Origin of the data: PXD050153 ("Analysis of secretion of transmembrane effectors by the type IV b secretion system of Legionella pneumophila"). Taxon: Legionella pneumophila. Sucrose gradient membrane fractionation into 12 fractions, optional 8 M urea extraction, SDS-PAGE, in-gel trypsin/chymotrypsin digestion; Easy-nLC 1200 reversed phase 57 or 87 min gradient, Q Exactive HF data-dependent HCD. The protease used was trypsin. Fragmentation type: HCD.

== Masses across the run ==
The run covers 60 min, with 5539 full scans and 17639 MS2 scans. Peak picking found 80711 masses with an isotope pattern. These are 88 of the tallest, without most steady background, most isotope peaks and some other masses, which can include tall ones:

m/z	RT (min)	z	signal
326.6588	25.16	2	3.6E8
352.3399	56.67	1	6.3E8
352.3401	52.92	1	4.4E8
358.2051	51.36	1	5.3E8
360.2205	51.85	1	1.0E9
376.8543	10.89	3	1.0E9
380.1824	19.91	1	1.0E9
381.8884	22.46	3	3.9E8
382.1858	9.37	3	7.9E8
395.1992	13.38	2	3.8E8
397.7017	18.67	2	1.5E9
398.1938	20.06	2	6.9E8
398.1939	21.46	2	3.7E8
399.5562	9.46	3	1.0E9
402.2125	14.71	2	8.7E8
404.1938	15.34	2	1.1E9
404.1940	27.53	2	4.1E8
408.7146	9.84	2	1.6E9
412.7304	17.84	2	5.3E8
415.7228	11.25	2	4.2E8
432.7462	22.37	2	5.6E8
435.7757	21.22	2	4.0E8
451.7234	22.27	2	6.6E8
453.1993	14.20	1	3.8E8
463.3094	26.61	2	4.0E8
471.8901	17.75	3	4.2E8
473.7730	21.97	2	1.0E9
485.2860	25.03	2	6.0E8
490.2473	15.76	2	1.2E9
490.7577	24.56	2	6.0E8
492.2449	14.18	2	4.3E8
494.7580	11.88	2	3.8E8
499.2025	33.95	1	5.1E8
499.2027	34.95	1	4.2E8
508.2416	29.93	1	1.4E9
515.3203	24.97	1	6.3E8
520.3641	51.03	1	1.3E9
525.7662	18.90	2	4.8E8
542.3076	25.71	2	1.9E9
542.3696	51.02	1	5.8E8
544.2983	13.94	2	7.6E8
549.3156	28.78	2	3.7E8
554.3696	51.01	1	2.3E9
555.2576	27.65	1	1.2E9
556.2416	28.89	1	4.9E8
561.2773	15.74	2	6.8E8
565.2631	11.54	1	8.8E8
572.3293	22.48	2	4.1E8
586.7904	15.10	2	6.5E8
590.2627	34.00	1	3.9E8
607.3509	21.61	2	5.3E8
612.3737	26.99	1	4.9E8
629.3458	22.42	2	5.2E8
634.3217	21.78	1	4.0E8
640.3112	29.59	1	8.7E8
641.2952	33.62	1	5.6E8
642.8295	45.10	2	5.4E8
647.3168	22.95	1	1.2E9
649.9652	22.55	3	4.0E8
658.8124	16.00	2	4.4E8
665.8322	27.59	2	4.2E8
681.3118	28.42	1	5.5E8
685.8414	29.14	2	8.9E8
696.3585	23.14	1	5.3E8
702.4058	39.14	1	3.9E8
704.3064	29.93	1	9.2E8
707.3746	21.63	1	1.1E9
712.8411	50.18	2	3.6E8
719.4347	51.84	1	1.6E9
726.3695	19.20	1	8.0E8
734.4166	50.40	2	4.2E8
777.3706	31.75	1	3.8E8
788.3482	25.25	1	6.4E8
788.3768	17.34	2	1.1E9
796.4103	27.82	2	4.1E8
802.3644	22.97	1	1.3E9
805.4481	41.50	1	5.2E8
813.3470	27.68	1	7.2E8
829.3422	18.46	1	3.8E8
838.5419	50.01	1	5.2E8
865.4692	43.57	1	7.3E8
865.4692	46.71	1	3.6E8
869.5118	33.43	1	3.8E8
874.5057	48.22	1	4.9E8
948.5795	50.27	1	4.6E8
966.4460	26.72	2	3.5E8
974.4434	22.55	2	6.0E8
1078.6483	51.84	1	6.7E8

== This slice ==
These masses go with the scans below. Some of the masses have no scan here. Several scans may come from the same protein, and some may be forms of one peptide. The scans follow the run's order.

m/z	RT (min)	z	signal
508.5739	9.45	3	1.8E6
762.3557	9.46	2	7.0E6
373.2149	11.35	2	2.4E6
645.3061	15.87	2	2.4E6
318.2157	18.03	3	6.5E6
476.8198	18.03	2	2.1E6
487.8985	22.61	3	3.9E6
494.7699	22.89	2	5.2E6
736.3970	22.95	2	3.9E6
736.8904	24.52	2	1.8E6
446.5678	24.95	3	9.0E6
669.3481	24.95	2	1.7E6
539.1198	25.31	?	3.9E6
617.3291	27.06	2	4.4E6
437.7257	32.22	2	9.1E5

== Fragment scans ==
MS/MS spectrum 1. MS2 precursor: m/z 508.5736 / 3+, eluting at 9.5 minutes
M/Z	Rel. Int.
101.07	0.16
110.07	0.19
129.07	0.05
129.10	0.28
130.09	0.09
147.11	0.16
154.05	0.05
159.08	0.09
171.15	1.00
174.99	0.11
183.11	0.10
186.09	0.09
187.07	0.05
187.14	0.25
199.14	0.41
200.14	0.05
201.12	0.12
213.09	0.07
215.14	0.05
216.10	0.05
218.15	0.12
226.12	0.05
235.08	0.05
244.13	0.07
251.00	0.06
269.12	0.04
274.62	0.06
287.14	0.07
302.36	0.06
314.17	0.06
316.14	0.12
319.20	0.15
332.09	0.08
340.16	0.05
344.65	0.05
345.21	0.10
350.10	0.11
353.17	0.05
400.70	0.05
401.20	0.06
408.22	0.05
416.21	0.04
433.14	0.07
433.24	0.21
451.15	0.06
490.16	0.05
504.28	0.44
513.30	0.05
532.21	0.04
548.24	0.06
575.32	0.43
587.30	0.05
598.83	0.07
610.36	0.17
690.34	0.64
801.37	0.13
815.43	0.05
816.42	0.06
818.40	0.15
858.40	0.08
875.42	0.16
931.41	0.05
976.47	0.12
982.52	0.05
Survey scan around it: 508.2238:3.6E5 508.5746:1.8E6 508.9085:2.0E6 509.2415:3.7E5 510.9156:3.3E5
Peptide call: VVDSM[Oxidation]TGQDAANTAK (prob. 0.99)
From: Signal recognition particle protein (ffh, Q5ZYH2)
Peaks accounted for:
ion	m/z
immonium Q	101.07
y1-H2O	129.10
y1-NH3	130.09
y1	147.11
internal TG	159.08
a2	171.15
internal GQ	186.09
internal DA	187.07
b2	199.14
y2-H2O	200.14
y2-NH3	201.12
internal NT	216.10
y2	218.15
internal SM[Oxidation]	235.08
y5-NH3++	244.13
internal TGQ-H2O	269.12
internal TGQ	287.14
b3	314.17
y3	319.20
internal DSM[Oxidation]-H2O	332.09
internal DSM[Oxidation]	350.10
y8-H2O++	400.70
b4	401.20
y4-NH3	416.21
y4	433.24
internal DSM[Oxidation]T	451.15
y5	504.28
b5	548.24
y6	575.32
y7	690.34
y8-NH3	801.37
y8	818.40
y9-NH3	858.40
y9	875.42
y10	976.47

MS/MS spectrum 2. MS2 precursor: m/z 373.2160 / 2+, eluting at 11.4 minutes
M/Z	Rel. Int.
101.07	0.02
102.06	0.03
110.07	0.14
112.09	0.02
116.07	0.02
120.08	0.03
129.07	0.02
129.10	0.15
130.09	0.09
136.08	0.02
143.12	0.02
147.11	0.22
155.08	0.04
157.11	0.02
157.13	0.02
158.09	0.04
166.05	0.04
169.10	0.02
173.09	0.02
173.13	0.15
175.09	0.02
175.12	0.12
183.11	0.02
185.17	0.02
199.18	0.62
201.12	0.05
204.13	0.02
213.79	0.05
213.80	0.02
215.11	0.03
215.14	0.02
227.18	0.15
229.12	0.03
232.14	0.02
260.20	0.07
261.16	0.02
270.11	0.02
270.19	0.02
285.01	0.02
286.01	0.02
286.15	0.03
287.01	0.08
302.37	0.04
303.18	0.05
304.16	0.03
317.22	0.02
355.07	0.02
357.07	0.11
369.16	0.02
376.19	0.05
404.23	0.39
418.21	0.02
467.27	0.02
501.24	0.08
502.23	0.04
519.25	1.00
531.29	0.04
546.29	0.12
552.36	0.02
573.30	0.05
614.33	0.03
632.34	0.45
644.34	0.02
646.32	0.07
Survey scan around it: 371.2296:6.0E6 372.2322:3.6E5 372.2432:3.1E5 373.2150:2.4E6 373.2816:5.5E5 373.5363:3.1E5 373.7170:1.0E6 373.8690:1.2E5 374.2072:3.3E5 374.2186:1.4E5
Peptide call: ILDTAGR (prob. 0.99)
From: Signal recognition particle protein (ffh, Q5ZYH2)
Peaks accounted for:
ion	m/z
internal AG-CO	101.07
immonium R-NH3	112.09
internal AG	129.07
internal TA-H2O	155.08
y1-H2O	157.11
y1-NH3	158.09
internal TA	173.09
y1	175.12
a2	199.18
internal LD-CO	201.12
y2-NH3	215.11
b2	227.18
internal LD	229.12
y2	232.14
y3-NH3	286.15
y3	303.18
y4	404.23
y5-H2O	501.24
y5-NH3	502.23
y5	519.25
y6-H2O	614.33
y6	632.34

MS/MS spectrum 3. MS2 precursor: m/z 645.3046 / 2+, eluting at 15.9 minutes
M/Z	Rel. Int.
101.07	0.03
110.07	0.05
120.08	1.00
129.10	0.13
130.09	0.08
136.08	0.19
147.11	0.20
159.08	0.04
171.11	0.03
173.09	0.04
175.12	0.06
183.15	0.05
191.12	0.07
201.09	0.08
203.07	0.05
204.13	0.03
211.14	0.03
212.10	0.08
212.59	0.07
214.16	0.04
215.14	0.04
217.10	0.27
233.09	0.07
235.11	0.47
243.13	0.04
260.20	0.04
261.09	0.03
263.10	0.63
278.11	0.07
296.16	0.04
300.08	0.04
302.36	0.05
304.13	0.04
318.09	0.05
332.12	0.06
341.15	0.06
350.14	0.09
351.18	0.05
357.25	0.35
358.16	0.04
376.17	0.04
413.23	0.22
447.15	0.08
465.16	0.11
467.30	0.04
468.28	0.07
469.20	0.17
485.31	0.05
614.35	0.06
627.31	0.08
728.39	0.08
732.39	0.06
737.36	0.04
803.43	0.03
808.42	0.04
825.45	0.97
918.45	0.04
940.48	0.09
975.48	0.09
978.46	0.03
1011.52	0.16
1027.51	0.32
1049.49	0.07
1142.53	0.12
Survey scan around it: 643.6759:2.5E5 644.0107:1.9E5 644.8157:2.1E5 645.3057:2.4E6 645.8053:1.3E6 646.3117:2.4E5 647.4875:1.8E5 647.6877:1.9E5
Peptide call: FDSDPNEQPIK (prob. 0.99)
From: Signal recognition particle protein (ffh, Q5ZYH2)
Peaks accounted for:
ion	m/z
immonium Q	101.07
immonium F	120.08
y1-H2O	129.10
y1-NH3	130.09
y1	147.11
internal PI-CO	183.15
internal DS	203.07
internal PI	211.14
internal PN	212.10
a2	235.11
y2	260.20
b2	263.10
internal DSD-H2O	300.08
internal DSD	318.09
b3-H2O	332.12
internal PNE	341.15
b3	350.14
y3	357.25
y7++	413.23
b4-H2O	447.15
b4	465.16
y4-H2O	467.30
y4-NH3	468.28
internal PNEQ	469.20
y4	485.31
y5	614.35
y6	728.39
y7-NH3	808.42
y7	825.45
y8	940.48
y9	1027.51
y10	1142.53

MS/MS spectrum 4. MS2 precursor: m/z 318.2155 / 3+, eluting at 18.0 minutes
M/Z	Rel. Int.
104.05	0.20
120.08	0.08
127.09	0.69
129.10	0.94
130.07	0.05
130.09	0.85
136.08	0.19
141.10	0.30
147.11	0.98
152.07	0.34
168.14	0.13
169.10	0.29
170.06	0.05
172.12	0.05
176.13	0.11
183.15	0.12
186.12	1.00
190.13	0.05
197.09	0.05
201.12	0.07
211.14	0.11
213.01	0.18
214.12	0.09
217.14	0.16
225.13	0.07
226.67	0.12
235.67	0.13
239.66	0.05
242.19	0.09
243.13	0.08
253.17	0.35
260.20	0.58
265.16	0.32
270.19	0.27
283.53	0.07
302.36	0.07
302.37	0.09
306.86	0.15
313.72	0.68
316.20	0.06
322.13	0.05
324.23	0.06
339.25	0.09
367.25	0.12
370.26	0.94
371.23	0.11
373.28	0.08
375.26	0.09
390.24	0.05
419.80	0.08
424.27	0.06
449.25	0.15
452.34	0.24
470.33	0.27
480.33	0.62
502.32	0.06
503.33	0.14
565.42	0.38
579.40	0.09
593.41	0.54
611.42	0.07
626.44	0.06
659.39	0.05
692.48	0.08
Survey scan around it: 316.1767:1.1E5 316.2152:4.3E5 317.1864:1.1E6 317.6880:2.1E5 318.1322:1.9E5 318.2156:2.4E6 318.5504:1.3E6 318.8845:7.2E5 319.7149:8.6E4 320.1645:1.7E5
Peptide call: NVIRPILK (prob. 0.99)
From: Acyl-CoA desaturase (JBJ86_08145, A0AAN5T0T0)
Peaks accounted for:
ion	m/z
y1-H2O	129.10
y1-NH3	130.09
y1	147.11
a2	186.12
b2-NH3	197.09
b2	214.12
y4++	235.67
y2-H2O	242.19
y2	260.20
y5++	313.72
internal PIL	324.23
internal IRP	367.25
y6++	370.26
y3	373.28
y7++	419.80
y4	470.33
internal IRPI	480.33
y5	626.44

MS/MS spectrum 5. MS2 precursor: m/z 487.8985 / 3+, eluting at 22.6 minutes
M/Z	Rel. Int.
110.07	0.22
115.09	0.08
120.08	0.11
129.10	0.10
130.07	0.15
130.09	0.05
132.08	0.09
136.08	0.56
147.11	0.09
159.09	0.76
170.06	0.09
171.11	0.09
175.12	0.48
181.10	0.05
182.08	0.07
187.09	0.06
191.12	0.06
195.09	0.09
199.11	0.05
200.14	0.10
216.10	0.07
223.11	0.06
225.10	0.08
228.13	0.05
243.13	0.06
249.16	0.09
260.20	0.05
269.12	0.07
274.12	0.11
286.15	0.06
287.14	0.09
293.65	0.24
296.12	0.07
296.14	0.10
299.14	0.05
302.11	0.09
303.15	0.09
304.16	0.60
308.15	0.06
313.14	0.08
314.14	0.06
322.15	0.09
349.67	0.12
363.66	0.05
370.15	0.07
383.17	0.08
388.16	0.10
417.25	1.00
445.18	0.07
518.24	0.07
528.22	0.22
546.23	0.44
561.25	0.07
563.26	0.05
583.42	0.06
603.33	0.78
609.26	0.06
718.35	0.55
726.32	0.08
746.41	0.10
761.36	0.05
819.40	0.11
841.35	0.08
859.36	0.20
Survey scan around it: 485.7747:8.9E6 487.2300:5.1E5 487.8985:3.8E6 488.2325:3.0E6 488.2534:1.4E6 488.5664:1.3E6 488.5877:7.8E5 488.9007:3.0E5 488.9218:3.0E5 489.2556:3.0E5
Peptide call: YSHGTPTDWIER (prob. 0.99)
From: Acyl-CoA desaturase (JBJ86_08145, A0AAN5T0T0)
Peaks accounted for:
ion	m/z
immonium H	110.07
immonium Y	136.08
immonium W	159.09
internal TP-CO	171.11
y1	175.12
internal TP-H2O	181.10
internal HG	195.09
internal TP	199.11
a2	223.11
internal SH	225.10
internal IE	243.13
internal DW-CO	274.12
y2-H2O	286.15
y2-NH3	287.14
y4-NH3++	293.65
internal PTD-H2O	296.12
internal HGT	296.14
internal DW	302.11
y2	304.16
b6-H2O++	313.14
internal PTD	314.14
b6++	322.15
b7-H2O++	363.66
b3-H2O	370.15
internal SHGT	383.17
b3	388.16
y3	417.25
b4	445.18
a5	518.24
b5-H2O	528.22
b5	546.23
y4	603.33
y5	718.35
b7-H2O	726.32
y6	819.40
b8-H2O	841.35
b8	859.36

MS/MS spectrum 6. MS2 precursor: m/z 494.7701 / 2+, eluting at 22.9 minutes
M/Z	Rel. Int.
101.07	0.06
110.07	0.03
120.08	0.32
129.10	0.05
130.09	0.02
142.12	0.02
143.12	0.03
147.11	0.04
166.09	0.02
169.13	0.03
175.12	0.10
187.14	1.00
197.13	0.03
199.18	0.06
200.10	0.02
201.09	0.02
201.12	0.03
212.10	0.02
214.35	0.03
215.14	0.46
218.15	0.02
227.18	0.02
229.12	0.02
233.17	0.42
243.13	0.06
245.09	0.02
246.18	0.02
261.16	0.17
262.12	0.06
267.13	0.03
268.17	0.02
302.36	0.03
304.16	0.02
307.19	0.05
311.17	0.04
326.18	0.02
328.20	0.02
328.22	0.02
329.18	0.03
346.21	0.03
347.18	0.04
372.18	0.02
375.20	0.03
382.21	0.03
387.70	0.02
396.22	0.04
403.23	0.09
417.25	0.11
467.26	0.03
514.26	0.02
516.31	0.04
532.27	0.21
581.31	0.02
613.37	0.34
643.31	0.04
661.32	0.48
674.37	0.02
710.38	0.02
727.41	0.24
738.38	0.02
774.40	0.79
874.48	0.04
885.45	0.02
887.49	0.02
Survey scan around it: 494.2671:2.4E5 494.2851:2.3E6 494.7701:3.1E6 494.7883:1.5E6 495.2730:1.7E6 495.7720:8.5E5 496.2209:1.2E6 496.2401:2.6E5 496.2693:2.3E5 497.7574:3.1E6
Peptide call: TLIEEVER (prob. 0.99)
From: Signal recognition particle protein (ffh, Q5ZYH2)
Peaks accounted for:
ion	m/z
y1	175.12
a2	187.14
b2-H2O	197.13
internal LI-CO	199.18
internal EV-CO	201.12
b2	215.14
internal LI	227.18
internal EV	229.12
internal IE	243.13
y2	304.16
b3	328.22
internal IEE	372.18
y6++	387.70
y3	403.23
y4-H2O	514.26
y4	532.27
y5-H2O	643.31
y5	661.32
y6	774.40
y7	887.49

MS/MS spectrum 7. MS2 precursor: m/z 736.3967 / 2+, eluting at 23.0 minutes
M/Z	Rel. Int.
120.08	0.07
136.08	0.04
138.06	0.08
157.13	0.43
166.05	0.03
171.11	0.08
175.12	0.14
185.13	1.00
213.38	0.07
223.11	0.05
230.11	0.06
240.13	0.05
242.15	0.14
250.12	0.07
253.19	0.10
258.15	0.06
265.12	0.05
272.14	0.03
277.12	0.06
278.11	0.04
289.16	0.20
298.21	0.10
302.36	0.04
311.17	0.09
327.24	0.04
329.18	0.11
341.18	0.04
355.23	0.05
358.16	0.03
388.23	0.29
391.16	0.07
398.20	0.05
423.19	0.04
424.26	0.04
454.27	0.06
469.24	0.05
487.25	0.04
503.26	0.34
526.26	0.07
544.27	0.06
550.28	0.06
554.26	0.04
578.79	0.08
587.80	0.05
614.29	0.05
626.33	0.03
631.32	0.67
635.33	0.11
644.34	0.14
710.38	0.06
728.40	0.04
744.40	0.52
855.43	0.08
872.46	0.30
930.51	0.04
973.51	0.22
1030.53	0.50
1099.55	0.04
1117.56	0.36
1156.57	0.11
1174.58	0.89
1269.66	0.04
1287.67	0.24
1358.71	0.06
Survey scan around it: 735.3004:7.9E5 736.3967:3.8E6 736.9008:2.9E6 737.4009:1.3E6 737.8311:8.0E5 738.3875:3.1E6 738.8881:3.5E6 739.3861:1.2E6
Peptide call: IALGSGTQIQDVNR (prob. 0.99)
From: Signal recognition particle protein (ffh, Q5ZYH2)
Peaks accounted for:
ion	m/z
a2	157.13
internal LG	171.11
y1	175.12
b2	185.13
internal TQ	230.11
internal LGS-H2O	240.13
internal QI	242.15
internal LGS	258.15
y2-NH3	272.14
y2	289.16
b3	298.21
a4	327.24
internal ALGS	329.18
b4	355.23
y3	388.23
b5-H2O	424.26
y4	503.26
y10-H2O++	550.28
y11-H2O++	578.79
y11++	587.80
y5-NH3	614.29
y5	631.32
y12-H2O++	635.33
y12++	644.34
b8-H2O	710.38
b8	728.40
y6	744.40
y7-NH3	855.43
y7	872.46
y8	973.51
y9	1030.53
y10-H2O	1099.55
y10	1117.56
y11-H2O	1156.57
y11	1174.58
y12-H2O	1269.66
y12	1287.67
y13	1358.71

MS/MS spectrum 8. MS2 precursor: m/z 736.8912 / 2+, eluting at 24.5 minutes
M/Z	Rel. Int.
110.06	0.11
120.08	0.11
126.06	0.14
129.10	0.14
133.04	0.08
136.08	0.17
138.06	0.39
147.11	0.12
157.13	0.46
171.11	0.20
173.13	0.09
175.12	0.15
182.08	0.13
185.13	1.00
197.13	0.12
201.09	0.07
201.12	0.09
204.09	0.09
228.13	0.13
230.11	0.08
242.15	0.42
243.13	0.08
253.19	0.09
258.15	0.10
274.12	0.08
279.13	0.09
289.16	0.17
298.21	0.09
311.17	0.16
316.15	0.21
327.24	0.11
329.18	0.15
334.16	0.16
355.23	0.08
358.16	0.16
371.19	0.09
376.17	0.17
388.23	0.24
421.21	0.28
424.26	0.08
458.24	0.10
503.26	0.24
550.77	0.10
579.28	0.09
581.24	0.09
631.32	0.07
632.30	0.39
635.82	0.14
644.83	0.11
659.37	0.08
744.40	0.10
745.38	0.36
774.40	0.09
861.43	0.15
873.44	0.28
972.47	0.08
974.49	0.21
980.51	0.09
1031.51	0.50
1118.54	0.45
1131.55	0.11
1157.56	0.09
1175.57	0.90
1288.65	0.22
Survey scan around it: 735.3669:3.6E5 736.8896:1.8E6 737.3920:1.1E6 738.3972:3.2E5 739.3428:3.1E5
Against scan 7, the neutral mass is about 0.99 Da heavier. Shared peaks include that scan's b2, b3, b4, y1, y2, y3 and y4. Shifted by that mass: that scan's y5 to 632.30, y6 to 745.38, y7 to 873.44, y8 to 974.49, y9 to 1031.51.
Peptide call: IALGSGTQIQ[Deamidated]DVNR (prob. 0.95); or IALGSGTQ[Deamidated]IQDVNR (prob. 0.05)
The fragments leave the site open.
From: Signal recognition particle protein (ffh, Q5ZYH2)
Peaks accounted for (first sequence):
ion	m/z
a2	157.13
internal LG	171.11
y1	175.12
b2	185.13
internal TQ	230.11
internal QI	242.15
internal IQ[Deamidated]	243.13
internal LGS	258.15
y2	289.16
b3	298.21
a4	327.24
internal ALGS	329.18
b4	355.23
internal IQ[Deamidated]D	358.16
internal QIQ[Deamidated]	371.19
y3	388.23
b5-H2O	424.26
y4	503.26
y10-H2O++	550.77
y11-H2O++	579.28
y5	632.30
y12-H2O++	635.82
y12++	644.83
y6	745.38
y7	873.44
y8	974.49
y9	1031.51
y10	1118.54
y11-H2O	1157.56
y11	1175.57
y12	1288.65

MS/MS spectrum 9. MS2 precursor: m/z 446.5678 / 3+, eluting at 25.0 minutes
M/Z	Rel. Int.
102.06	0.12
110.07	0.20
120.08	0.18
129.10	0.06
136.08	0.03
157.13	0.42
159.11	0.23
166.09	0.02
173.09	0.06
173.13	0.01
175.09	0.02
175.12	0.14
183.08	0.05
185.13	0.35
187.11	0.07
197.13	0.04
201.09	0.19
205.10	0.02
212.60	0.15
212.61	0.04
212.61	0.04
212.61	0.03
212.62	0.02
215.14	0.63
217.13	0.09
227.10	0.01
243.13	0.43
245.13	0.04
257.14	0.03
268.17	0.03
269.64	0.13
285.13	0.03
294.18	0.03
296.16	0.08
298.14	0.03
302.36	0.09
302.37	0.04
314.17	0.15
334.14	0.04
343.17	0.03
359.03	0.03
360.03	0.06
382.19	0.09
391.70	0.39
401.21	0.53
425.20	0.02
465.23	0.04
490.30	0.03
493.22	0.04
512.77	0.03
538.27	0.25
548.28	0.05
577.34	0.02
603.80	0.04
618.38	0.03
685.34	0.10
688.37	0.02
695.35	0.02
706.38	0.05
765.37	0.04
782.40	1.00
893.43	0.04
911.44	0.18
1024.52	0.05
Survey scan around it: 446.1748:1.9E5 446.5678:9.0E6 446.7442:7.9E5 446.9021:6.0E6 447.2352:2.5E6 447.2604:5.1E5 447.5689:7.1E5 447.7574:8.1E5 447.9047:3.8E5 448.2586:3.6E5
Peptide call: IEALEPFHPER (prob. 0.99)
From: Signal recognition particle protein (ffh, Q5ZYH2)
Peaks accounted for:
ion	m/z
immonium E	102.06
immonium H	110.07
immonium F	120.08
internal AL-CO	157.13
internal EA-CO	173.09
y1	175.12
internal EA-H2O	183.08
internal AL	185.13
internal EA	201.09
a2	215.14
internal PF-CO	217.13
internal EP	227.10
b2	243.13
internal PF	245.13
internal FH-CO	257.14
y4++	269.64
internal FH	285.13
b3-H2O	296.16
b3	314.17
y5++	343.17
internal PFH	382.19
y6++	391.70
y3	401.21
y8++	512.77
y4	538.27
y9++	548.28
y10-H2O++	603.80
y5	685.34
y6-NH3	765.37
y6	782.40
y7-H2O	893.43
y7	911.44
y8	1024.52

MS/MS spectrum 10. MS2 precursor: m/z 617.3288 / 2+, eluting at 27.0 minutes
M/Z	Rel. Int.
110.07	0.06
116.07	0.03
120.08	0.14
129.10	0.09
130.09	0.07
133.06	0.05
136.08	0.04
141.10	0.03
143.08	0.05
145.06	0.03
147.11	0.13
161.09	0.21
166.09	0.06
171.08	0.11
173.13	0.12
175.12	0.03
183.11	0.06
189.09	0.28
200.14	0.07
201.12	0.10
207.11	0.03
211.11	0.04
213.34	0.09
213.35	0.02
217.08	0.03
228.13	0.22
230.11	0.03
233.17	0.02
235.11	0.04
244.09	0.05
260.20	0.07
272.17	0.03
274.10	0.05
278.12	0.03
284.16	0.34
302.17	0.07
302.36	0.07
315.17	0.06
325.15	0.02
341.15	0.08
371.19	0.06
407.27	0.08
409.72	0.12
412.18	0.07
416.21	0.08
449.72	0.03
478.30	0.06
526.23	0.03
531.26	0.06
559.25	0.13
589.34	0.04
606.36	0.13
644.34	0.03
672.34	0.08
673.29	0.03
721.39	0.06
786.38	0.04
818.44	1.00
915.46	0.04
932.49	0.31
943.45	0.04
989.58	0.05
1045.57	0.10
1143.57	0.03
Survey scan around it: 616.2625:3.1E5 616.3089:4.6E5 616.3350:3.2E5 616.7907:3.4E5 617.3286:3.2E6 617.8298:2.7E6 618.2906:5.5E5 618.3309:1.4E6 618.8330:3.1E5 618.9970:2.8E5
Peptide call: TSLNPDQAFIK (prob. 0.99)
From: Signal recognition particle protein (ffh, Q5ZYH2)
Peaks accounted for:
ion	m/z
immonium F	120.08
y1-H2O	129.10
y1-NH3	130.09
y1	147.11
a2	161.09
b2-H2O	171.08
internal SL-CO	173.13
internal SL-H2O	183.11
b2	189.09
internal LN-CO	200.14
internal SL	201.12
internal LN	228.13
internal DQ	244.09
y2	260.20
b3-H2O	284.16
b3	302.17
internal SLN	315.17
internal PDQ	341.15
y3	407.27
y7++	409.72
internal PDQA	412.18
b4	416.21
y4	478.30
internal PDQAF	559.25
y5-NH3	589.34
y5	606.36
internal PDQAFI	672.34
y6	721.39
y7	818.44
y8-NH3	915.46
y8	932.49
y9	1045.57

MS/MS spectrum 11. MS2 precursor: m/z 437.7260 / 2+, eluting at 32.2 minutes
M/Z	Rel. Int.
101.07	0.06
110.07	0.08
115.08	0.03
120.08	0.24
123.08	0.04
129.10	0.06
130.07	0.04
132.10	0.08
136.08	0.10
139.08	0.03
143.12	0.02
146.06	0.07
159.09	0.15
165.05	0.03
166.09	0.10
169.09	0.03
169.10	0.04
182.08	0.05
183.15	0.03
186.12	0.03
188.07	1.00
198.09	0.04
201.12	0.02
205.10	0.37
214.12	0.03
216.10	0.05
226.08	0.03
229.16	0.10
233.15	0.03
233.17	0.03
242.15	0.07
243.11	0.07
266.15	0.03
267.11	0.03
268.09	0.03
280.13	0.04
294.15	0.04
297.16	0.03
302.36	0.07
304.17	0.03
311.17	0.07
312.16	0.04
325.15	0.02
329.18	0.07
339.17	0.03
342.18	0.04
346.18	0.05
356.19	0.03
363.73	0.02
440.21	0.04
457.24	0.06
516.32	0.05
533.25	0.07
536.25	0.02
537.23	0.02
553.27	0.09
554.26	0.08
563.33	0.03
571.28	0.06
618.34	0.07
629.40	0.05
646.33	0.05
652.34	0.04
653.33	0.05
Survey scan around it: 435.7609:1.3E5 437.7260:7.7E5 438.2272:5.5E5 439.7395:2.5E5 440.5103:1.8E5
Peptide call: QSLQNVW (prob. 0.98)
From: Acyl-CoA desaturase (JBJ86_08145, A0AAN5T0T0)
Peaks accounted for:
ion	m/z
a1	101.07
immonium W	159.09
b2-H2O	198.09
y1	205.10
b2	216.10
y2	304.17
b3-H2O	311.17
b3-NH3	312.16
b3	329.18
internal QNV	342.18
internal LQN	356.19
b4-NH3	440.21
b4	457.24
b5-H2O	553.27
b5-NH3	554.26
b5	571.28
b6-H2O	652.34
b6-NH3	653.33

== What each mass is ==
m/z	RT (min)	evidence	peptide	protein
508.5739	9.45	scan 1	VVDSM[Oxidation]TGQDAANTAK	ffh
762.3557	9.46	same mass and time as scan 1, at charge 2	VVDSM[Oxidation]TGQDAANTAK	ffh
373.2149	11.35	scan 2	ILDTAGR	ffh
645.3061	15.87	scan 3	FDSDPNEQPIK	ffh
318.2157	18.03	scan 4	NVIRPILK	Acyl-CoA desaturase (A0AAN5T0T0)
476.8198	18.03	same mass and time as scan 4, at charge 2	NVIRPILK	Acyl-CoA desaturase (A0AAN5T0T0)
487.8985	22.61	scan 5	YSHGTPTDWIER	Acyl-CoA desaturase (A0AAN5T0T0)
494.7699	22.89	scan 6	TLIEEVER	ffh
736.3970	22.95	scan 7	IALGSGTQIQDVNR	ffh
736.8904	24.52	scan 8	IALGSGTQIQ[Deamidated]DVNR (site uncertain)	ffh
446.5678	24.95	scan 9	IEALEPFHPER	ffh
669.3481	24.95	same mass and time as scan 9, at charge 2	IEALEPFHPER	ffh
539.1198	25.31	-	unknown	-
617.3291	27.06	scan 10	TSLNPDQAFIK	ffh
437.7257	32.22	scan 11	QSLQNVW	Acyl-CoA desaturase (A0AAN5T0T0)

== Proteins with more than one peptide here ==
- Scans 1, 2, 3, 6, 7, 8, 9 and 10: 7 peptides of Signal recognition particle protein (ffh, Q5ZYH2). These scans cover residues 66-76, 160-170, 188-194, 220-234, 279-289, 302-309 and 402-415 of its 458 residues.
- Scans 4, 5 and 11: 3 peptides of Acyl-CoA desaturase (JBJ86_08145, A0AAN5T0T0). These scans cover residues 115-126, 280-287 and 343-349 of its 395 residues.